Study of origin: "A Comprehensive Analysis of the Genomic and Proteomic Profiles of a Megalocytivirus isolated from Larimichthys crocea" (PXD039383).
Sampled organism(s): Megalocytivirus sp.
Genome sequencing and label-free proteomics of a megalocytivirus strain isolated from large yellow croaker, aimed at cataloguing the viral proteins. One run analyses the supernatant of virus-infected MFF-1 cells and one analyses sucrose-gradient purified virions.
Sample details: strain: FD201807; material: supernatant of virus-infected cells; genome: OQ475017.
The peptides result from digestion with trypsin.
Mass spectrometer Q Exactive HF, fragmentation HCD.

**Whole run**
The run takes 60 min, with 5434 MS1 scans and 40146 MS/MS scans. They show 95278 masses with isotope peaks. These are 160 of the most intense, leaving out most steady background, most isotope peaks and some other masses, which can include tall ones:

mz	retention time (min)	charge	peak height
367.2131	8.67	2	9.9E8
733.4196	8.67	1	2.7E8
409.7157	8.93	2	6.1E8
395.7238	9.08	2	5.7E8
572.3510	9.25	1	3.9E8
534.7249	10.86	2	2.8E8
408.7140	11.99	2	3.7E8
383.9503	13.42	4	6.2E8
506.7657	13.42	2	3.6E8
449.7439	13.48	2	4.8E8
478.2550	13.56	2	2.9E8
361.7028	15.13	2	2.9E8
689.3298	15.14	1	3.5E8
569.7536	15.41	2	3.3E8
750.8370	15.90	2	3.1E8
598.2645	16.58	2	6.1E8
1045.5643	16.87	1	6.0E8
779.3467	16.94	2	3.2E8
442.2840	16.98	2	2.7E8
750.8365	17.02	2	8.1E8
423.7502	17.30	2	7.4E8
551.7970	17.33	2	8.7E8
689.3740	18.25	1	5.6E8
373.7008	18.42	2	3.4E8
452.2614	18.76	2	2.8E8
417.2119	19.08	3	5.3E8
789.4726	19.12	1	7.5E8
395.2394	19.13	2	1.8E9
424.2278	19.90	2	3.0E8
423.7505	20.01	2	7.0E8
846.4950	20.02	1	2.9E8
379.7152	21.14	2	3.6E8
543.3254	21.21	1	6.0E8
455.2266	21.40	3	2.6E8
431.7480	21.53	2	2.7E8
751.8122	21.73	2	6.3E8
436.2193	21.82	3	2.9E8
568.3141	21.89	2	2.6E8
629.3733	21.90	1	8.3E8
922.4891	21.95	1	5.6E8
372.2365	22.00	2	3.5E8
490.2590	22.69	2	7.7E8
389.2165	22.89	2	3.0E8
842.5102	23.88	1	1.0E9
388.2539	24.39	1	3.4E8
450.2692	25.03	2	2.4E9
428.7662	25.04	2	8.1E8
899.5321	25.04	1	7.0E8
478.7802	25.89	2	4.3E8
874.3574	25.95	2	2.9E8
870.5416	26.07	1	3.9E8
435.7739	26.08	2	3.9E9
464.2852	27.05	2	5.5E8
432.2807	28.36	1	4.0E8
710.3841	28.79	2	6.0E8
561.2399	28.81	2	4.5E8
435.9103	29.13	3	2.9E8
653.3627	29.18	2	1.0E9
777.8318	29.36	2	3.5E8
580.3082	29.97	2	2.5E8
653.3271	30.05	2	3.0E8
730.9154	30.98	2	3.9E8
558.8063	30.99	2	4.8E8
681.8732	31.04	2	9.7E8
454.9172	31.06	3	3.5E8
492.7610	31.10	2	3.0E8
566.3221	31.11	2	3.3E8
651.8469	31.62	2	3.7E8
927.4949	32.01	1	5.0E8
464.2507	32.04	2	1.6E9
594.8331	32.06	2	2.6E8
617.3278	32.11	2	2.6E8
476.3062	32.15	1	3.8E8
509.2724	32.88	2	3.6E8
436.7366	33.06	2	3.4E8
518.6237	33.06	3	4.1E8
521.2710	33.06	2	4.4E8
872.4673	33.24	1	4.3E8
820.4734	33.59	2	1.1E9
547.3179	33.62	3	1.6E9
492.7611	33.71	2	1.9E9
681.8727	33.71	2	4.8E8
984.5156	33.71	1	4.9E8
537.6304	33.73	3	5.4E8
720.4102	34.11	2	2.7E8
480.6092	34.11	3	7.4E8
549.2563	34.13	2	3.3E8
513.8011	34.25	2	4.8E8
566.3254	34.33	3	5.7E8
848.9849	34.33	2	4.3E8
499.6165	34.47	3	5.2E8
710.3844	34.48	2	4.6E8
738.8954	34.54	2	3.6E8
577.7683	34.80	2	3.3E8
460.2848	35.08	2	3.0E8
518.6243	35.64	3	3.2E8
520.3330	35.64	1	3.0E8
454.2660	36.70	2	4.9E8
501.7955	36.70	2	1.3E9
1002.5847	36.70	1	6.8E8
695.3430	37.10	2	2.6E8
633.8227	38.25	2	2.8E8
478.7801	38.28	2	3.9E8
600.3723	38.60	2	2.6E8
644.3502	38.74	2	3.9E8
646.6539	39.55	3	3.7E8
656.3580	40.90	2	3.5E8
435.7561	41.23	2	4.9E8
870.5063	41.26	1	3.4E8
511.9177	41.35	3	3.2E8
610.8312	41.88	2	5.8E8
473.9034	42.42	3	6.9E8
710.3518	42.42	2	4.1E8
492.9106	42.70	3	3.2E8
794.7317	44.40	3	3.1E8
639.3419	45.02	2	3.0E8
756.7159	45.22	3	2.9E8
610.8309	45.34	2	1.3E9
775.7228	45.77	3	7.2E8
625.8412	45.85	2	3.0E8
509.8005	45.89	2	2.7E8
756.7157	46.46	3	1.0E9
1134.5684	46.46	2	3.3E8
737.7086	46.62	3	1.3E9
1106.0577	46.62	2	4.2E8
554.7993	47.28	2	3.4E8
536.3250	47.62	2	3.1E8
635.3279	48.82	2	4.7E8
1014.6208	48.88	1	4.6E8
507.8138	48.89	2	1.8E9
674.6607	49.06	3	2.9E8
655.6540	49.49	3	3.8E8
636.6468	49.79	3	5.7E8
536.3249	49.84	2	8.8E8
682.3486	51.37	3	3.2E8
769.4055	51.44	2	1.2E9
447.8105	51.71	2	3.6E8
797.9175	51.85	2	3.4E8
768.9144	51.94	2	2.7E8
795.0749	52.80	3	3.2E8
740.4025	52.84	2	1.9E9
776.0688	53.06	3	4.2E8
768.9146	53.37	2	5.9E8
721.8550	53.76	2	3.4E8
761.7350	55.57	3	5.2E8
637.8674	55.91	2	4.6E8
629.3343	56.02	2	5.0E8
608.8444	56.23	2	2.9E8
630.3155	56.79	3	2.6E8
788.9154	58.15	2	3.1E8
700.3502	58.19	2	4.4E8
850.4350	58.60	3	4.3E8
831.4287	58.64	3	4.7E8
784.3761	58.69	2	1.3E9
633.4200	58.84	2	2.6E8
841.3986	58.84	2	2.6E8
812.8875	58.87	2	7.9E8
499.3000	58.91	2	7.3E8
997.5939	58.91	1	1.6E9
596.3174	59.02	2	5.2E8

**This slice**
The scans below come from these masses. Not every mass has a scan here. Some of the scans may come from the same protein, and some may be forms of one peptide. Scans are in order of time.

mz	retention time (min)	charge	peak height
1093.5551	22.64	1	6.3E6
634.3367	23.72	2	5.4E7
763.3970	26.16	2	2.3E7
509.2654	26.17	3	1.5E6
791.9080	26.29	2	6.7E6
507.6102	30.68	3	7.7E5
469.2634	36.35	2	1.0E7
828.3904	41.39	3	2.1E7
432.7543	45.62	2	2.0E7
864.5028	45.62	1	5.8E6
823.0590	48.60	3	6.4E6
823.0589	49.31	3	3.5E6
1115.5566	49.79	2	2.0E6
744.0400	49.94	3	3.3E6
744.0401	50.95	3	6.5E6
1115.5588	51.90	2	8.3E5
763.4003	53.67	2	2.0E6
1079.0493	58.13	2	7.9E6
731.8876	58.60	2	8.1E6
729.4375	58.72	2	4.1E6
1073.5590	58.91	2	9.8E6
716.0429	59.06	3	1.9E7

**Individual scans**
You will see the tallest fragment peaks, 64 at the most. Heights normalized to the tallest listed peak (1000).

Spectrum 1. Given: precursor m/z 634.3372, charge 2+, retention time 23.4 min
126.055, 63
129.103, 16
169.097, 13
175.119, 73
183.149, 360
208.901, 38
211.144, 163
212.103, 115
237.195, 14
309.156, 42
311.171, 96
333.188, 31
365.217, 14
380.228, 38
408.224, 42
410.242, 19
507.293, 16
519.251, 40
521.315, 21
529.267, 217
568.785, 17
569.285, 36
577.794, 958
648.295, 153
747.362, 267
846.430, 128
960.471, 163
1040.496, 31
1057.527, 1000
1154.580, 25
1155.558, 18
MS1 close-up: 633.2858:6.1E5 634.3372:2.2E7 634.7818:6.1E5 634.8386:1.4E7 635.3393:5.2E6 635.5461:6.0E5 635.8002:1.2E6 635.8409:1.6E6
Possible identities:
1. LPPNVVEE[+57.0215]SAR (0.75)
2. anything else (0.25)
Peaks accounted for: y1 at 175.119, a2 at 183.149, b2 at 211.144, internal PN at 212.103, internal PPN at 309.156, internal PNV at 311.171, y3 at 333.188, internal PPNV at 408.224, internal PNVV at 410.242, internal PPNVV at 507.293, y4 at 519.251, y9 2+ at 529.267, y10-H2O 2+ at 568.785, y10-NH3 2+ at 569.285, y10 2+ at 577.794, y5 at 648.295, y6 at 747.362, y7 at 846.430, y8 at 960.471, y9-NH3 at 1040.496, y9 at 1057.527, y10 at 1154.580

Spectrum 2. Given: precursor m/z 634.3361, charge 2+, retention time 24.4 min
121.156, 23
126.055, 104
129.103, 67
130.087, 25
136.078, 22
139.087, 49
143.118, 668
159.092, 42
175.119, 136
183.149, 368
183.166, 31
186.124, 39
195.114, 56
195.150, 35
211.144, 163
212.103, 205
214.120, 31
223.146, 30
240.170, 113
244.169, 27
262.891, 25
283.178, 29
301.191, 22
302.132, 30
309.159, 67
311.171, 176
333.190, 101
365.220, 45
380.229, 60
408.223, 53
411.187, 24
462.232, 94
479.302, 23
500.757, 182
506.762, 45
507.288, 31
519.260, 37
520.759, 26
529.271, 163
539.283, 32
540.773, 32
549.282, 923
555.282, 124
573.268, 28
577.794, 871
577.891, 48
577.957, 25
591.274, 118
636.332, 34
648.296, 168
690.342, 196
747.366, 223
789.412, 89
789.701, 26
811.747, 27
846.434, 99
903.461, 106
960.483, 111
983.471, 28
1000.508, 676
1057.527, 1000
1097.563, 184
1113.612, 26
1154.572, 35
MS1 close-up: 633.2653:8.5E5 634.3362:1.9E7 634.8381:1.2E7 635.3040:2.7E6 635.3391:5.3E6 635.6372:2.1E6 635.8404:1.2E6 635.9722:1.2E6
Possible identities:
1. [+57.0215]-LPPNVVEESAR (0.75)
2. anything else (0.25)
Peaks accounted for: a1 at 143.118, y1 at 175.119, internal NV-CO at 186.124, internal PP at 195.114, internal PN at 212.103, internal NV at 214.120, a2 at 240.170, internal PPN at 309.159, internal PNV at 311.171, y3 at 333.190, b3 at 365.220, internal PPNV at 408.223, y4 at 462.232, y9 2+ at 500.757, internal PNVVE at 539.283, y10-NH3 2+ at 540.773, y10 2+ at 549.282, y5-H2O at 573.268, y5 at 591.274, internal PPNVVE at 636.332, y6 at 690.342, y7 at 789.412, y8 at 903.461, y9 at 1000.508, y10 at 1097.563

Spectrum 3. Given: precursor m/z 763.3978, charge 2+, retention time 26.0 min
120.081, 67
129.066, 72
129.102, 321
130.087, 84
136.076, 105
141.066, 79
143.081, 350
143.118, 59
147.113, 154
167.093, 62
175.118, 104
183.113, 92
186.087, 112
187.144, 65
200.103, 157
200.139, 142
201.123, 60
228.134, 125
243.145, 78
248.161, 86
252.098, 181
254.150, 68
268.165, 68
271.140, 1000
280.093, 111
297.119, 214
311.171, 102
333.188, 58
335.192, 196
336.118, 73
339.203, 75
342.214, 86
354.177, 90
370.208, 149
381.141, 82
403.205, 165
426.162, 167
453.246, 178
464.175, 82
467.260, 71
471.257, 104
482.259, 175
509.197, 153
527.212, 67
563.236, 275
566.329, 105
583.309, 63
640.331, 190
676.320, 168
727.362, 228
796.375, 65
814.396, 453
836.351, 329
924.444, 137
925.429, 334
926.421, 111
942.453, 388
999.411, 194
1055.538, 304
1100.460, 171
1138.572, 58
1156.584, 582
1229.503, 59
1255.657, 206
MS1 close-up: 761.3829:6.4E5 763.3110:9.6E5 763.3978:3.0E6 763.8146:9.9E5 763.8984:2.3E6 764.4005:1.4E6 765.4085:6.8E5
Possible identities:
1. AAQVTIQSSGTFSTK (0.99)
Peaks accounted for: immonium F at 120.081, y1-H2O at 129.102, y1-NH3 at 130.087, b2 at 143.081, y1 at 147.113, internal VT-H2O at 183.113, internal AQ at 200.103, internal QV-CO at 200.139, internal VT at 201.123, internal QV at 228.134, a3 at 243.145, y2 at 248.161, b3 at 271.140, y3 at 335.192, a4 at 342.214, b4 at 370.208, b5-H2O at 453.246, b5 at 471.257, y4 at 482.259, b6-H2O at 566.329, y5 at 583.309, y6 at 640.331, y7 at 727.362, y8 at 814.396, y9-H2O at 924.444, y9-NH3 at 925.429, y9 at 942.453, y10 at 1055.538, y11-H2O at 1138.572, y11 at 1156.584, y12 at 1255.657

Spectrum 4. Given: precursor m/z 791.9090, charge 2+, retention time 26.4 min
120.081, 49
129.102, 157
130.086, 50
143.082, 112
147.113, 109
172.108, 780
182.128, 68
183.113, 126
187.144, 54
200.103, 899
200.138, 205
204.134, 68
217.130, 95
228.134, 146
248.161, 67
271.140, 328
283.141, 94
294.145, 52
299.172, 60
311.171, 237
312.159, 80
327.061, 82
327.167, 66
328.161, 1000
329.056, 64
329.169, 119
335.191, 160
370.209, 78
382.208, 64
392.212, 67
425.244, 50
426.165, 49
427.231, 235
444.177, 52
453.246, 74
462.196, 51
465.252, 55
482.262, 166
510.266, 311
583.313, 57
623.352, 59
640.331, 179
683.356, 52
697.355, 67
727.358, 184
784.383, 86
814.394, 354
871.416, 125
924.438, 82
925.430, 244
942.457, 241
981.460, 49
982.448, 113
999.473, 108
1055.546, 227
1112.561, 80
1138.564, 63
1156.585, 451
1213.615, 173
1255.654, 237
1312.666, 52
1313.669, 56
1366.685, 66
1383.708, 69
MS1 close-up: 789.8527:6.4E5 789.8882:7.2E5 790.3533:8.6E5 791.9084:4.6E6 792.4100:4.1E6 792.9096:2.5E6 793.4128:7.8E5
Against scan 3, this peptide measures about 57.02 Da heavier. The peaks in common include scan 3's y5, y6, y7, y8, y9, y10, y11 and y12. Moved by the same mass: that scan's b2 to 200.103, b3 to 328.161, b4 to 427.231.
Possible identities:
1. [+57.0215]-AAQVTIQSSGTFSTK (0.70)
2. anything else (0.30)
Peaks accounted for: immonium F at 120.081, y1-H2O at 129.102, y1-NH3 at 130.086, y1 at 147.113, a2 at 172.108, b2 at 200.103, internal QV-CO at 200.138, internal QV at 228.134, y2 at 248.161, internal AQV at 299.172, b3 at 328.161, y3 at 335.191, b4 at 427.231, y4 at 482.262, b5-H2O at 510.266, y5 at 583.313, b6-H2O at 623.352, y6 at 640.331, y13-H2O 2+ at 683.356, y7 at 727.358, y8 at 814.394, y9-H2O at 924.438, y9-NH3 at 925.430, y9 at 942.457, y10 at 1055.546, y11 at 1156.585, y12 at 1255.654, y13-NH3 at 1366.685, y13 at 1383.708

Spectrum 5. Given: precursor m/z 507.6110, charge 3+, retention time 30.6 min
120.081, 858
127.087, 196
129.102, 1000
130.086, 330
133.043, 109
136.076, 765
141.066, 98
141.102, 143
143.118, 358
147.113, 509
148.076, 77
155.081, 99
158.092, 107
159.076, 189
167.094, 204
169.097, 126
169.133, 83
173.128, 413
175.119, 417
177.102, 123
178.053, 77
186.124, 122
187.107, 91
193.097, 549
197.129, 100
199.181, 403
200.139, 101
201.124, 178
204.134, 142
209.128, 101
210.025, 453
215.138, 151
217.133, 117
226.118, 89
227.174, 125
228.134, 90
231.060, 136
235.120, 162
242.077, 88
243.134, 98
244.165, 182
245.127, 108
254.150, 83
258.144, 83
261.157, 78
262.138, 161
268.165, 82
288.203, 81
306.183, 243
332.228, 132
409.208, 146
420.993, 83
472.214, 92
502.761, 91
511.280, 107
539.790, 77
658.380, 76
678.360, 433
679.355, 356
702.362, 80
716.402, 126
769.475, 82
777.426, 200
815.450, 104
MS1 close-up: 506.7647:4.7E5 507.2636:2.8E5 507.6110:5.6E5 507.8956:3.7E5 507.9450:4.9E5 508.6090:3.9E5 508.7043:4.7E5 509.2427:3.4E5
Possible identities:
1. ILESGPFVSC[+57.0215]VK[+57.0215]K (0.70)
2. anything else (0.30)
Peaks accounted for: immonium F at 120.081, y1-H2O at 129.102, y1-NH3 at 130.086, immonium C(cam) at 133.043, y1 at 147.113, a2 at 199.181, b2 at 227.174, y2 at 332.228, y8-NH3 2+ at 502.761, y8 2+ at 511.280, y9 2+ at 539.790, y5 at 678.360, b12-NH3 2+ at 679.355, y6 at 777.426

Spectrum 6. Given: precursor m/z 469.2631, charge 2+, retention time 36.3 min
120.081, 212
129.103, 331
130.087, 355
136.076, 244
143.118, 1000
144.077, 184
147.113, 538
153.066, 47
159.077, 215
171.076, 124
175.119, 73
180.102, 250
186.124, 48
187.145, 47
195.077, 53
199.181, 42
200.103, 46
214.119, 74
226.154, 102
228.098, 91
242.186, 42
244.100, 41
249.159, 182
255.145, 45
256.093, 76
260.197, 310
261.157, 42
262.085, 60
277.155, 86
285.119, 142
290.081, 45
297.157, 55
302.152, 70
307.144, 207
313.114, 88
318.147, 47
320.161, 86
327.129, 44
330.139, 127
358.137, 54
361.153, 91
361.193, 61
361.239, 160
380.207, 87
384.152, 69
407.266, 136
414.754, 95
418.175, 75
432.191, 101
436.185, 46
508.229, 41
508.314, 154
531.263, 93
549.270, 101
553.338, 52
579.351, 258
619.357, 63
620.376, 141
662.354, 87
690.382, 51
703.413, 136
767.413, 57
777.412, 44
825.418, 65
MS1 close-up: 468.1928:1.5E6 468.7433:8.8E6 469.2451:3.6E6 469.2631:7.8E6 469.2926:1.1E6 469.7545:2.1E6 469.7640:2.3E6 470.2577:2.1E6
Possible identities:
1. [+57.0215]-LM[+15.9949]NVFLK (0.90)
Peaks accounted for: immonium F at 120.081, y1-H2O at 129.103, y1-NH3 at 130.087, a1 at 143.118, y1 at 147.113, y2-H2O at 242.186, y2 at 260.197, b2 at 318.147, internal M[+15.9949]NV at 361.153, y3 at 407.266, b3 at 432.191, b4 at 531.263, y5 at 620.376, y6-CH4SO at 703.413, y6 at 767.413

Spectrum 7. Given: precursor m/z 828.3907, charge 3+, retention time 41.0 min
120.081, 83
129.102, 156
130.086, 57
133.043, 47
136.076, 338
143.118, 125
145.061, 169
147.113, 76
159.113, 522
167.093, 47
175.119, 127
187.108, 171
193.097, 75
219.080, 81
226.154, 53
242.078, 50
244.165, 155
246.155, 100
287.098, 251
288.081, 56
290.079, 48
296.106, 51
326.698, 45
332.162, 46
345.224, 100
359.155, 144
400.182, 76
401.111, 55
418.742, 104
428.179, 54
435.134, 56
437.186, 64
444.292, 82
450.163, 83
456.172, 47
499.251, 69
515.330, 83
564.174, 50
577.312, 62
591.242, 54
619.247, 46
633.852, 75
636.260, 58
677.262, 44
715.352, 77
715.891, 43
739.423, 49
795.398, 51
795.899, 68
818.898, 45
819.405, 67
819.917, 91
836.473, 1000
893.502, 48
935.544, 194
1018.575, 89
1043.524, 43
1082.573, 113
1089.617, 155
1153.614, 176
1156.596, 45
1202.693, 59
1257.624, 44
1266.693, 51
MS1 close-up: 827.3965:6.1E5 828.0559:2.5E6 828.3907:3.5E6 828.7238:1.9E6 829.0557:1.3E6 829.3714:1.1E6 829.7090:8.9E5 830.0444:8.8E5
Possible identities:
1. SVD[+57.0215]DYQEC[+57.0215]YLAM[+15.9949]VPSHAVVAR (0.30)
2. anything else (0.70)
Peaks accounted for: immonium C(cam) at 133.043, immonium Y at 136.076, a2 at 159.113, y1 at 175.119, b2 at 187.108, internal AM[+15.9949] at 219.080, y2 at 246.155, internal D[+57.0215]D at 288.081, internal EC[+57.0215] at 290.079, y6 2+ at 326.698, internal LAM[+15.9949] at 332.162, y3 at 345.224, b3 at 359.155, y8 2+ at 418.742, internal C[+57.0215]YL at 437.186, y4 at 444.292, b4-H2O at 456.172, y5 at 515.330, y11 2+ at 577.312, y12 2+ at 633.852, y7 at 739.423, y14 2+ at 795.398, y14 2+ 13C at 795.899, y8 at 836.473, y9 at 935.544, y10-CH4SO at 1018.575, y10 at 1082.573, y11-CH4SO at 1089.617, y11 at 1153.614, y12-CH4SO at 1202.693, y12 at 1266.693

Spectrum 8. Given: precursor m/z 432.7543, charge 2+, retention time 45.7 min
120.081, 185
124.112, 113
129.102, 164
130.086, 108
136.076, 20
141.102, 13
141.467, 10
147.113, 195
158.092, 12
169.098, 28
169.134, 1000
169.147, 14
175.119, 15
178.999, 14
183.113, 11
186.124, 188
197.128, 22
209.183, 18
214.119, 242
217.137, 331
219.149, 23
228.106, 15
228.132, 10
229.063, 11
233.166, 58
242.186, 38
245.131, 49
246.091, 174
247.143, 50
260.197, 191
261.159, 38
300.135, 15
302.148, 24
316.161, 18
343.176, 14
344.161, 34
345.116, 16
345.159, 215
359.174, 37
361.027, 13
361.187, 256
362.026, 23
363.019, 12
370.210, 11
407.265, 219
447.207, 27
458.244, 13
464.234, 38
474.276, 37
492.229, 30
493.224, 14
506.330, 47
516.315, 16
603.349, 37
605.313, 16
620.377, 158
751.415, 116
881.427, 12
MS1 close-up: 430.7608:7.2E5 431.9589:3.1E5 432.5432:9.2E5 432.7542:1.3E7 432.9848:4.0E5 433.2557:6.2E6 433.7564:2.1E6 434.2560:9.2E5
Compared with scan 6, the neutral mass is about 73.02 Da lighter. Shared peaks include that scan's y1, y2, y3 and y5. Shifted by that mass: that scan's b2 to 245.131, b3 to 359.174, b4 to 458.244.
Possible identities:
1. LMNVFLK (0.99)
Peaks accounted for: immonium F at 120.081, y1-H2O at 129.102, y1-NH3 at 130.086, y1 at 147.113, a2 at 217.137, y2-H2O at 242.186, b2 at 245.131, y2 at 260.197, internal MNV at 345.159, b3 at 359.174, internal NVF at 361.187, y3 at 407.265, b4 at 458.244, internal MNVF at 492.229, y4 at 506.330, y5-NH3 at 603.349, b5 at 605.313, y5 at 620.377, y6 at 751.415

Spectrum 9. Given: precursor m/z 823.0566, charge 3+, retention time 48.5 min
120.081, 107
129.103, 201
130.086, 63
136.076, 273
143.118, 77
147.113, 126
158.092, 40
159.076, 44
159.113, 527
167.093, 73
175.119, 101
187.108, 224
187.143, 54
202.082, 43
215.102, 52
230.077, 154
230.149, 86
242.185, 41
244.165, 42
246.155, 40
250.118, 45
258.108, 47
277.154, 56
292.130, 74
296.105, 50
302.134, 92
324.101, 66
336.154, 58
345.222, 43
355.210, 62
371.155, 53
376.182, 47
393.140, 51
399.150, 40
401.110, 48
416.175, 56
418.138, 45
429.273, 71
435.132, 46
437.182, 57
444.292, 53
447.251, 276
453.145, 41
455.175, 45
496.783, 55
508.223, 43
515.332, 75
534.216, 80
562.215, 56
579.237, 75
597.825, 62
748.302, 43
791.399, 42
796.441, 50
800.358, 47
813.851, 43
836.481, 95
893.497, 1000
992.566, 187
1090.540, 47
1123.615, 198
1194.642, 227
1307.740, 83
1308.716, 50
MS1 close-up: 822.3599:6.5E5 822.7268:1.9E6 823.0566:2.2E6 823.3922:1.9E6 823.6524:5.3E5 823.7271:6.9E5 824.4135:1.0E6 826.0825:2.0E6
Possible identities:
1. SVDDYQEC[+57.0215]YLAMVPSH[+57.0215]AVVAR (0.90)
Peaks accounted for: immonium Y at 136.076, y1-NH3 at 158.092, a2 at 159.113, y1 at 175.119, b2 at 187.108, internal VD at 215.102, y2 at 246.155, internal QE at 258.108, internal YL at 277.154, internal YQ at 292.130, internal C[+57.0215]Y-CO at 296.105, b3 at 302.134, internal C[+57.0215]Y at 324.101, y3 at 345.222, y6 2+ at 355.210, b4-H2O at 399.150, internal QEC[+57.0215] at 418.138, internal EC[+57.0215]Y-H2O at 435.132, y4 at 444.292, y8 2+ at 447.251, internal EC[+57.0215]Y at 453.145, y9 2+ at 496.783, internal C[+57.0215]YLA at 508.223, y5 at 515.332, b5-H2O at 562.215, y11 2+ at 597.825, y7 at 796.441, y8 at 893.497, y9 at 992.566, y10 at 1123.615, y11 at 1194.642, y12 at 1307.740

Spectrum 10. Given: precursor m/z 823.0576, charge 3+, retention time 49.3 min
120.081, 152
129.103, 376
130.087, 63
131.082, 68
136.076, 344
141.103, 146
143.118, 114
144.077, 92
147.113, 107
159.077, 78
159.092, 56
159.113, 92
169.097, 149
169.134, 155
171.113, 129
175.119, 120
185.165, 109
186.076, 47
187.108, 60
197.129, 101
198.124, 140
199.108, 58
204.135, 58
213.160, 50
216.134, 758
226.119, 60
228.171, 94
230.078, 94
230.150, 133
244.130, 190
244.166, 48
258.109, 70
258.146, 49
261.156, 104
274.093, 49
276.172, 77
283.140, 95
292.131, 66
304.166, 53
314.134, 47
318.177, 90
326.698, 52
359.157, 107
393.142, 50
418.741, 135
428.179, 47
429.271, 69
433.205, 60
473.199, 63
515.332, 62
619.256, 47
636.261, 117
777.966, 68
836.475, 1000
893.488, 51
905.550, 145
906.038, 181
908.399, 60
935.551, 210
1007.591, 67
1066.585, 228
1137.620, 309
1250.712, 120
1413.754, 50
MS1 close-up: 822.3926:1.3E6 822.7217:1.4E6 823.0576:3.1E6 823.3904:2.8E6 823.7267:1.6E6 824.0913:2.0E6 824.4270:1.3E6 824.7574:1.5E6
Possible identities:
1. [+57.0215]-SVDDYQEC[+57.0215]YLAMVPSHAVVAR (0.30)
2. SVD[+57.0215]DYQEC[+57.0215]YLAMVPSHAVVAR (0.05)
3. anything else (0.65)
Same sequence; the site is what is uncertain.
Peaks accounted for under the best match: immonium Y at 136.076, internal AV-CO at 143.118, internal VP-CO at 169.134, internal AV at 171.113, y1 at 175.119, internal VP at 197.129, a2 at 216.134, b2-H2O at 226.119, b2 at 244.130, internal QE at 258.109, internal YQ at 292.131, y6 2+ at 326.698, b3 at 359.157, y8 2+ at 418.741, y5 at 515.332, y8 at 836.475, y9 at 935.551, y10 at 1066.585, y11 at 1137.620, y12 at 1250.712

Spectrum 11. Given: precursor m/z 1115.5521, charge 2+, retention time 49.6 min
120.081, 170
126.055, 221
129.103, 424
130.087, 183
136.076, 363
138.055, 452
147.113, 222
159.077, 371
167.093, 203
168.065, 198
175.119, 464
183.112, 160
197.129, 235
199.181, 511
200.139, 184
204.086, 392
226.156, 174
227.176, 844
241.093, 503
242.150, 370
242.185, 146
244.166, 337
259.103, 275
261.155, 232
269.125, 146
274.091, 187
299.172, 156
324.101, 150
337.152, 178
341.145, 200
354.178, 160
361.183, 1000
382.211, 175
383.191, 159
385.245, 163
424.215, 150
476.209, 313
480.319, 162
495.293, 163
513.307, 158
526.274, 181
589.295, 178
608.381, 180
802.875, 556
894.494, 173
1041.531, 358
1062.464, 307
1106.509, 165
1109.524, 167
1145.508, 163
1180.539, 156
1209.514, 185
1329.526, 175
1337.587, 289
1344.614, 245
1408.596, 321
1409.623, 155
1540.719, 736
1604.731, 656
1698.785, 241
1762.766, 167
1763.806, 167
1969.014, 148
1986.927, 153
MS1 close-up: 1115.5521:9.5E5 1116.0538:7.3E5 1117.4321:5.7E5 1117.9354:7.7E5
Possible identities:
1. ILLQGTPVAQM[+15.9949]TED[+57.0215]AIDGER (0.40)
2. ILLQGTPVAQM[+15.9949]TE[+57.0215]DAIDGER (0.30)
3. anything else (0.30)
Same sequence; the site is what is uncertain.
Peaks accounted for under the best match: y1 at 175.119, a2 at 199.181, b2 at 227.176, internal LQG at 299.172, y3 at 361.183, y4 at 476.209, y5 at 589.295, b6-H2O at 608.381, y14 2+ at 802.875, y9 at 1062.464, y10-CH4SO at 1145.508, y10 at 1209.514, y11 at 1337.587, y12-CH4SO at 1344.614, y12 at 1408.596, y14-CH4SO at 1540.719, y14 at 1604.731, y16 at 1762.766, y18-NH3 at 1986.927

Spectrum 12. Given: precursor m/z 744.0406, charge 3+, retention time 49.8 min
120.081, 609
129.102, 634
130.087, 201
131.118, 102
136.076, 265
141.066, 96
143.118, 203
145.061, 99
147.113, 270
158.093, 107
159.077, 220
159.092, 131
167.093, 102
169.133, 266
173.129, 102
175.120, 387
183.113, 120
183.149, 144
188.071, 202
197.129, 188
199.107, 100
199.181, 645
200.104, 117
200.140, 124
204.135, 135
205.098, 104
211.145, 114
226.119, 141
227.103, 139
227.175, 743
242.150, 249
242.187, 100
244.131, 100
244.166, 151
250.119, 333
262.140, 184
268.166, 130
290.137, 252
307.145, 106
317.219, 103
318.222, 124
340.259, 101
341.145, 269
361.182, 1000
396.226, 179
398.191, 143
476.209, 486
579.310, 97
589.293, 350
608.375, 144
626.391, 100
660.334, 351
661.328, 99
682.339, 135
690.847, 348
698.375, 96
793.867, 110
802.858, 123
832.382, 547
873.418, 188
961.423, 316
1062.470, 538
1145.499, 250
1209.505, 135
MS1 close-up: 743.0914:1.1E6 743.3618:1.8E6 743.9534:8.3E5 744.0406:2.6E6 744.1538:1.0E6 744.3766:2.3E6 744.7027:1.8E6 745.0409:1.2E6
Possible identities:
1. ILLQGTPVAQM[+15.9949]TED[+57.0215]AIDGER (0.75)
2. anything else (0.25)
Peaks accounted for: internal GT-H2O at 141.066, y1-NH3 at 158.093, internal GT at 159.077, internal PV-CO at 169.133, y1 at 175.120, internal PV at 197.129, internal TP at 199.107, a2 at 199.181, internal AQ at 200.104, b2 at 227.175, internal LQ at 242.150, internal PVA at 268.166, b3 at 340.259, y3 at 361.182, internal PVAQ at 396.226, y4 at 476.209, y5 at 589.293, b6-H2O at 608.375, b6 at 626.391, y6 at 660.334, y14-H2O 2+ at 793.867, y14 2+ at 802.858, y7 at 832.382, y8 at 961.423, y9 at 1062.470, y10-CH4SO at 1145.499, y10 at 1209.505

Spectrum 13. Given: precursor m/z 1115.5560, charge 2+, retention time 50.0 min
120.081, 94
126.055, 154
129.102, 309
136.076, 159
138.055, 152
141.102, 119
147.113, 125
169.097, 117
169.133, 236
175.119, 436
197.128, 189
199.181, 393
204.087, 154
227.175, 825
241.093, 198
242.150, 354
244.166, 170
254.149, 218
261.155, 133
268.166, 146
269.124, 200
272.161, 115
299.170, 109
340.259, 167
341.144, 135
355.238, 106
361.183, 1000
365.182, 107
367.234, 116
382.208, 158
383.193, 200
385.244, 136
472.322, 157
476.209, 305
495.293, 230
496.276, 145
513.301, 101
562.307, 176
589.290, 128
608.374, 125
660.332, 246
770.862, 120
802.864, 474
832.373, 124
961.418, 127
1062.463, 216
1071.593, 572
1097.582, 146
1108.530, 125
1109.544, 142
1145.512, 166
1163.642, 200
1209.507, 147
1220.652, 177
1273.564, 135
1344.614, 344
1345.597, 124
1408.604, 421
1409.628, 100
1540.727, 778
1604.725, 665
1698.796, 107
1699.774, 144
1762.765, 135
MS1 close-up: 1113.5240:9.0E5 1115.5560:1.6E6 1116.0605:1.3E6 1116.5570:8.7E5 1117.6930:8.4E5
Possible identities:
1. ILLQGTPVAQM[+15.9949]TED[+57.0215]AIDGER (0.70)
2. anything else (0.30)
Peaks accounted for: internal PV-CO at 169.133, y1 at 175.119, internal PV at 197.128, a2 at 199.181, b2 at 227.175, internal LQ at 242.150, internal PVA at 268.166, internal LQG at 299.170, b3 at 340.259, y3 at 361.183, y4 at 476.209, y5 at 589.290, b6-H2O at 608.374, y6 at 660.332, y14-CH4SO 2+ at 770.862, y14 2+ at 802.864, y7 at 832.373, y8 at 961.418, y9 at 1062.463, y10-CH4SO at 1145.512, y10 at 1209.507, y11-CH4SO at 1273.564, y12 at 1408.604, y14-CH4SO at 1540.727, y14 at 1604.725, y16-CH4SO at 1698.796, y16 at 1762.765

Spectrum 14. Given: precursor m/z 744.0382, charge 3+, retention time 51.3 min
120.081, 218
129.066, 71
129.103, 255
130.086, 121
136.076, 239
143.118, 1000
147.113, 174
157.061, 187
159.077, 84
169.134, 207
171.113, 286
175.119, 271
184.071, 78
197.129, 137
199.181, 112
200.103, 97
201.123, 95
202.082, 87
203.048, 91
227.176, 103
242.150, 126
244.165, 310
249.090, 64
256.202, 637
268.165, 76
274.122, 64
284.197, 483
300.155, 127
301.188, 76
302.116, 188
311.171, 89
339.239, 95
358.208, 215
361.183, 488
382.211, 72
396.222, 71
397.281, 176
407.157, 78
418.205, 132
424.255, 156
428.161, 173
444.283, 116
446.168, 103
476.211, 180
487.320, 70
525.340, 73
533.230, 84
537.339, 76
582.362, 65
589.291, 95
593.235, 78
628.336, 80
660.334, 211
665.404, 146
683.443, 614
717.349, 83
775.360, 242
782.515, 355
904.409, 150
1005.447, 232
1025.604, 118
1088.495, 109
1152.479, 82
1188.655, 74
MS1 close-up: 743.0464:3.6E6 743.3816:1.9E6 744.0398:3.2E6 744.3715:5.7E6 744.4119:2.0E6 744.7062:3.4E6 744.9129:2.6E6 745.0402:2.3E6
Possible identities:
1. [+57.0215]-ILLQGTPVAQM[+15.9949]TEDAIDGER (0.90)
Peaks accounted for: a1 at 143.118, internal GT at 159.077, internal PV-CO at 169.134, b1 at 171.113, y1 at 175.119, internal PV at 197.129, internal LL-CO at 199.181, internal AQ at 200.103, internal LL at 227.176, internal LQ at 242.150, internal M[+15.9949]T at 249.090, a2 at 256.202, internal PVA at 268.165, b2 at 284.197, internal DAI at 300.155, y3 at 361.183, internal PVAQ at 396.222, b3 at 397.281, y4 at 476.211, b4 at 525.340, b5 at 582.362, y5 at 589.291, y6 at 660.334, b6-H2O at 665.404, y7 at 775.360, y8 at 904.409, y9 at 1005.447, y10 at 1152.479

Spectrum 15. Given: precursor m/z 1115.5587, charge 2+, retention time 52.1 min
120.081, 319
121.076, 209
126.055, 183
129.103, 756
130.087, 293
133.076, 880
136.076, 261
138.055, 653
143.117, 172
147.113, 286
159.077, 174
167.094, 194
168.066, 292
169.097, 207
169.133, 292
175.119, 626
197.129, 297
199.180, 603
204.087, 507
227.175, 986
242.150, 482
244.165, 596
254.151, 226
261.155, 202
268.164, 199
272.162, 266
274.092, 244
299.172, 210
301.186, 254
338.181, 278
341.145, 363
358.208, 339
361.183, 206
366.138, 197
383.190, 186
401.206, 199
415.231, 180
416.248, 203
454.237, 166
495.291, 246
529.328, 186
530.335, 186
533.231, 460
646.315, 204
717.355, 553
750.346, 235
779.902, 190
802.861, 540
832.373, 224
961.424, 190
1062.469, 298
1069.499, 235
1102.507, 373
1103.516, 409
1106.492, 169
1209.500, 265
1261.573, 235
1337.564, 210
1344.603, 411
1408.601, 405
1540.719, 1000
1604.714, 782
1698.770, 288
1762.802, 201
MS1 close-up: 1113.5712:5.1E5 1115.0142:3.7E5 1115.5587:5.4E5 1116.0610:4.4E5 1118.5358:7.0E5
Possible identities:
1. ILLQGTPVAQM[+15.9949]TEDAID[+57.0215]GER (0.70)
2. anything else (0.30)
Peaks accounted for: y1 at 175.119, a2 at 199.180, b2 at 227.175, internal PVA at 268.164, internal LQG at 299.172, y3 at 361.183, y4 at 533.231, y5 at 646.315, y6 at 717.355, y14 2+ at 802.861, y7 at 832.373, y8 at 961.424, y9 at 1062.469, y10 at 1209.500, y11 at 1337.564, y12-CH4SO at 1344.603, y12 at 1408.601, y14-CH4SO at 1540.719, y14 at 1604.714, y16 at 1762.802

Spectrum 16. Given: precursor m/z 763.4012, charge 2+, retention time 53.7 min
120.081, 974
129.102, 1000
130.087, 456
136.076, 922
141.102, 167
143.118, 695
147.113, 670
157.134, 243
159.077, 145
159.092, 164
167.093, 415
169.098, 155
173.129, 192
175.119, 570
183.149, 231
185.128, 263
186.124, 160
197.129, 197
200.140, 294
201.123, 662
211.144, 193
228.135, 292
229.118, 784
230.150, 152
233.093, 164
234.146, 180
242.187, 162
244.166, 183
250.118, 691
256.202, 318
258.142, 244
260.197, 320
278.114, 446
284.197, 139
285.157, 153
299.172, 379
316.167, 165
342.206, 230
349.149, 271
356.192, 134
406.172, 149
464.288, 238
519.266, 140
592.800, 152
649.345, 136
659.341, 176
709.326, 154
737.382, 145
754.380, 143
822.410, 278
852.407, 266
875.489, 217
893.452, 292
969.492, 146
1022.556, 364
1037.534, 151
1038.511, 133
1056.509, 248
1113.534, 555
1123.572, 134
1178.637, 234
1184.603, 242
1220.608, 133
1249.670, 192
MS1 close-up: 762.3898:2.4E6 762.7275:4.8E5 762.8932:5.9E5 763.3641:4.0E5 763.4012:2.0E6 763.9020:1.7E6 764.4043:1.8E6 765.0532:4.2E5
Possible identities:
1. DLLFK[+57.0215]DSADGFLK (0.55)
2. DLLFKD[+57.0215]SADGFLK (0.20)
3. anything else (0.25)
Same sequence; the site is what is uncertain.
Peaks accounted for under the best match: immonium F at 120.081, y1-H2O at 129.102, y1-NH3 at 130.087, y1 at 147.113, a2 at 201.123, b2 at 229.118, y2-H2O at 242.187, y2 at 260.197, b3 at 342.206, y4 at 464.288, y9 2+ at 519.266, y10 2+ at 592.800, y11 2+ at 649.345, y7 at 737.382, y8 at 852.407, y9 at 1037.534, y10 at 1184.603

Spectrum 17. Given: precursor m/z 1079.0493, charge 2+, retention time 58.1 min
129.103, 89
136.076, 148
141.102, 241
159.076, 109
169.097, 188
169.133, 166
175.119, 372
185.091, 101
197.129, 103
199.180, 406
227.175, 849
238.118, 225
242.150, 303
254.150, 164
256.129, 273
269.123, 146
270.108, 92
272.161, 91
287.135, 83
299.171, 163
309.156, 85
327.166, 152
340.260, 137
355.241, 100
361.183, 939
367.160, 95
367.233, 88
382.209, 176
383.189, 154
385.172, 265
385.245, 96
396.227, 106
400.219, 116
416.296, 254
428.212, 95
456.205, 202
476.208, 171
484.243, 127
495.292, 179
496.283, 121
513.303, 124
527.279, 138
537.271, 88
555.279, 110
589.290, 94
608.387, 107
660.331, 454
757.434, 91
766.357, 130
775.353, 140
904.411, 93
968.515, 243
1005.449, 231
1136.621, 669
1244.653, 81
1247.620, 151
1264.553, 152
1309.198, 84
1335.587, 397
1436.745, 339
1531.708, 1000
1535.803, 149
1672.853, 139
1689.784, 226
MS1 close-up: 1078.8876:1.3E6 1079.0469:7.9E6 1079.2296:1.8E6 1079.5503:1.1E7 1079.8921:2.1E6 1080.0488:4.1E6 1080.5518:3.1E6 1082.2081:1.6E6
Relative to scan 14, this peptide measures about 73.01 Da lighter. The peaks in common include scan 14's y1, y3, y4, y5, y6, y7, y8 and y9.
Possible identities:
1. ILLQGTPVAQMTEDAIDGER (0.99)
Peaks accounted for: internal GT at 159.076, internal PV-CO at 169.133, y1 at 175.119, internal PV at 197.129, a2 at 199.180, b2 at 227.175, internal GTP-H2O at 238.118, internal LQ at 242.150, internal GTP at 256.129, y2-NH3 at 287.135, internal LQG at 299.171, b3 at 340.260, y3 at 361.183, internal PVAQ at 396.227, internal LQGT at 400.219, y4 at 476.208, y5 at 589.290, y6 at 660.331, y14 2+ at 766.357, y7 at 775.353, y8 at 904.411, y9 at 1005.449, y11 at 1264.553, y12 at 1335.587, y14 at 1531.708, y16 at 1689.784

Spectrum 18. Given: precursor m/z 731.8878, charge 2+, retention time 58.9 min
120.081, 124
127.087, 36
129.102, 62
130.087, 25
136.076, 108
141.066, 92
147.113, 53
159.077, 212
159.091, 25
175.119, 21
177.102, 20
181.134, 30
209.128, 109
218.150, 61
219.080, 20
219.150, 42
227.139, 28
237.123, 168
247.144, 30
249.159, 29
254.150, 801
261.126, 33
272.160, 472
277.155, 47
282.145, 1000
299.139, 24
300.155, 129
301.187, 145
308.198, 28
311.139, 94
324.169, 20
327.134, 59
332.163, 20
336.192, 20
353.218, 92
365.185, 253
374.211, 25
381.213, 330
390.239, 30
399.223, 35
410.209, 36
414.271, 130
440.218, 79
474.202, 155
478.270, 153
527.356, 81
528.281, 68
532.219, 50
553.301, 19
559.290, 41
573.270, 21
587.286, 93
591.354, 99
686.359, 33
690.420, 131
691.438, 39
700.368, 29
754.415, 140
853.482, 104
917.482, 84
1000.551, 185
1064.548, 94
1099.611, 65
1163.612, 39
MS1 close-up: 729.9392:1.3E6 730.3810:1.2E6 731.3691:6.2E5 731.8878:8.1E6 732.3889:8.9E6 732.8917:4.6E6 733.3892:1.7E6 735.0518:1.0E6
Possible identities:
1. E[+57.0215]LVFYYLIM[+15.9949]AK (0.60)
2. [+57.0215]-ELVFYYLIM[+15.9949]AK (0.05)
3. anything else (0.35)
Same sequence; the site is what is uncertain.
Peaks accounted for under the best match: immonium F at 120.081, y1-H2O at 129.102, y1-NH3 at 130.087, immonium Y at 136.076, y1 at 147.113, a1 at 159.077, y2 at 218.150, internal M[+15.9949]A at 219.080, internal VF-CO at 219.150, internal VF at 247.144, internal YL-CO at 249.159, internal IM[+15.9949] at 261.126, a2 at 272.160, internal YL at 277.155, b2-H2O at 282.145, internal YY-CO at 299.139, b2 at 300.155, y3-CH4SO at 301.187, internal FY at 311.139, internal YY at 327.134, internal IM[+15.9949]A at 332.163, y3 at 365.185, internal LIM[+15.9949] at 374.211, b3-H2O at 381.213, internal YLI at 390.239, b3 at 399.223, internal VFY at 410.209, y4-CH4SO at 414.271, internal YYL at 440.218, internal FYY at 474.202, y4 at 478.270, y5-CH4SO at 527.356, b4-H2O at 528.281, internal YYLI at 553.301, internal VFYY at 573.270, internal FYYL at 587.286, y5 at 591.354, y6-CH4SO at 690.420, y6 at 754.415, y7-CH4SO at 853.482, y7 at 917.482, y8-CH4SO at 1000.551, y8 at 1064.548, y9-CH4SO at 1099.611, y9 at 1163.612

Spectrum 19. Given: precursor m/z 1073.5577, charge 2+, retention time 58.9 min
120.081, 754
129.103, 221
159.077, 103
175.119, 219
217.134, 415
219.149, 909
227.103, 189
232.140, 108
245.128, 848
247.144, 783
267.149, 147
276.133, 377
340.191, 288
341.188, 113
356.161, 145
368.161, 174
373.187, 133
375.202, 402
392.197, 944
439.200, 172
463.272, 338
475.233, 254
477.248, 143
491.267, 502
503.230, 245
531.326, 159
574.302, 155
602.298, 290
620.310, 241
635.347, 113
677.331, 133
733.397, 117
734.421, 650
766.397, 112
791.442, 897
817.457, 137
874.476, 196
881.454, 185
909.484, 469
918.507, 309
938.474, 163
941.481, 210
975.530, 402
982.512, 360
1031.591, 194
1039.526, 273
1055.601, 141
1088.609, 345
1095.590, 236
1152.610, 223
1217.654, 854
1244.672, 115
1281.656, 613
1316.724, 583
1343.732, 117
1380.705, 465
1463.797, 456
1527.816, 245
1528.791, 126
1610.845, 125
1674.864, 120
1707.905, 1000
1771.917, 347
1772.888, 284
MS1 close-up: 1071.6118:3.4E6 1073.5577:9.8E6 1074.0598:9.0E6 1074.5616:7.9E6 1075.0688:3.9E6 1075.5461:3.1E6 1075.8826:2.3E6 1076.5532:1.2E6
Possible identities:
1. VFQPFFVE[+57.0215]LTM[+15.9949]PYSVIR (0.50)
2. anything else (0.50)
Peaks accounted for: immonium F at 120.081, y1 at 175.119, a2 at 219.149, b2 at 247.144, internal FQP at 373.187, b3 at 375.202, internal PFF at 392.197, internal PFFV at 491.267, b5-NH3 at 602.298, internal PFFVE[+57.0215] at 677.331, y6 at 734.421, b6 at 766.397, y7-CH4SO at 817.457, y7 at 881.454, y8-CH4SO at 918.507, y15-H2O 2+ at 941.481, y8 at 982.512, y9-CH4SO at 1031.591, y9 at 1095.590, y10-CH4SO at 1217.654, y10 at 1281.656, y11-CH4SO at 1316.724, y11 at 1380.705, y12-CH4SO at 1463.797, y12 at 1527.816, y13 at 1674.864, y14-CH4SO at 1707.905, y14 at 1771.917

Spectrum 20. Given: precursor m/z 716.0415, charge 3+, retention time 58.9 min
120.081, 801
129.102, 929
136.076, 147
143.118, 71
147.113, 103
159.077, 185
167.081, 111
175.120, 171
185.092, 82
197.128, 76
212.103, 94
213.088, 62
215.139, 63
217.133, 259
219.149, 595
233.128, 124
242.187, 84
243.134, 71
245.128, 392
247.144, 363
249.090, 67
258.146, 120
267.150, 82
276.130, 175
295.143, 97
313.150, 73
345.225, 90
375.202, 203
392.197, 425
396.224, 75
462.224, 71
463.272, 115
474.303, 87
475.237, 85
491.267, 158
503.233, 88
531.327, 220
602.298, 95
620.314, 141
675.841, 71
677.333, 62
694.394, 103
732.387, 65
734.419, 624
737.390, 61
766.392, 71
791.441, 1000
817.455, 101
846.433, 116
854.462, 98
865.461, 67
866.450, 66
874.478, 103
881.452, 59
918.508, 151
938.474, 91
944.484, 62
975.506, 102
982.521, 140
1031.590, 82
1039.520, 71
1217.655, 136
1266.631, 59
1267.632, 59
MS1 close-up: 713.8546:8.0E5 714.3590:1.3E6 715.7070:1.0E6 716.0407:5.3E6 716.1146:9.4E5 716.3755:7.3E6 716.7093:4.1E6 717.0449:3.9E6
Possible identities: unidentified

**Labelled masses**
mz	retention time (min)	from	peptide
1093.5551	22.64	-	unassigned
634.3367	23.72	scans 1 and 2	LPPNVVEE[+57.0215]SAR (uncertain)
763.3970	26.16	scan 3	AAQVTIQSSGTFSTK
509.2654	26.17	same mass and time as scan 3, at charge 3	AAQVTIQSSGTFSTK
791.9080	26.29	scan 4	[+57.0215]-AAQVTIQSSGTFSTK (uncertain)
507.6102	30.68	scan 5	ILESGPFVSC[+57.0215]VK[+57.0215]K (uncertain)
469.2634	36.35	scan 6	[+57.0215]-LM[+15.9949]NVFLK
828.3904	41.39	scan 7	SVD[+57.0215]DYQEC[+57.0215]YLAM[+15.9949]VPSHAVVAR (only a guess)
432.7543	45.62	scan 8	LMNVFLK
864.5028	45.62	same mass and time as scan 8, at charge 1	LMNVFLK
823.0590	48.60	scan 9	SVDDYQEC[+57.0215]YLAMVPSH[+57.0215]AVVAR
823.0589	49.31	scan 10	[+57.0215]-SVDDYQEC[+57.0215]YLAMVPSHAVVAR (only a guess)
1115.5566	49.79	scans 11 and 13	ILLQGTPVAQM[+15.9949]TED[+57.0215]AIDGER (uncertain)
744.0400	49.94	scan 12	ILLQGTPVAQM[+15.9949]TED[+57.0215]AIDGER (uncertain)
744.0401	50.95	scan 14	[+57.0215]-ILLQGTPVAQM[+15.9949]TEDAIDGER
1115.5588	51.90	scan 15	ILLQGTPVAQM[+15.9949]TEDAID[+57.0215]GER (uncertain)
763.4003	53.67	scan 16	DLLFK[+57.0215]DSADGFLK (uncertain)
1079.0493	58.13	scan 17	ILLQGTPVAQMTEDAIDGER
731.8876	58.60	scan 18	E[+57.0215]LVFYYLIM[+15.9949]AK (uncertain)
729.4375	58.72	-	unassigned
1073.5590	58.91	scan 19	VFQPFFVE[+57.0215]LTM[+15.9949]PYSVIR (only a guess)
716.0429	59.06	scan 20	unassigned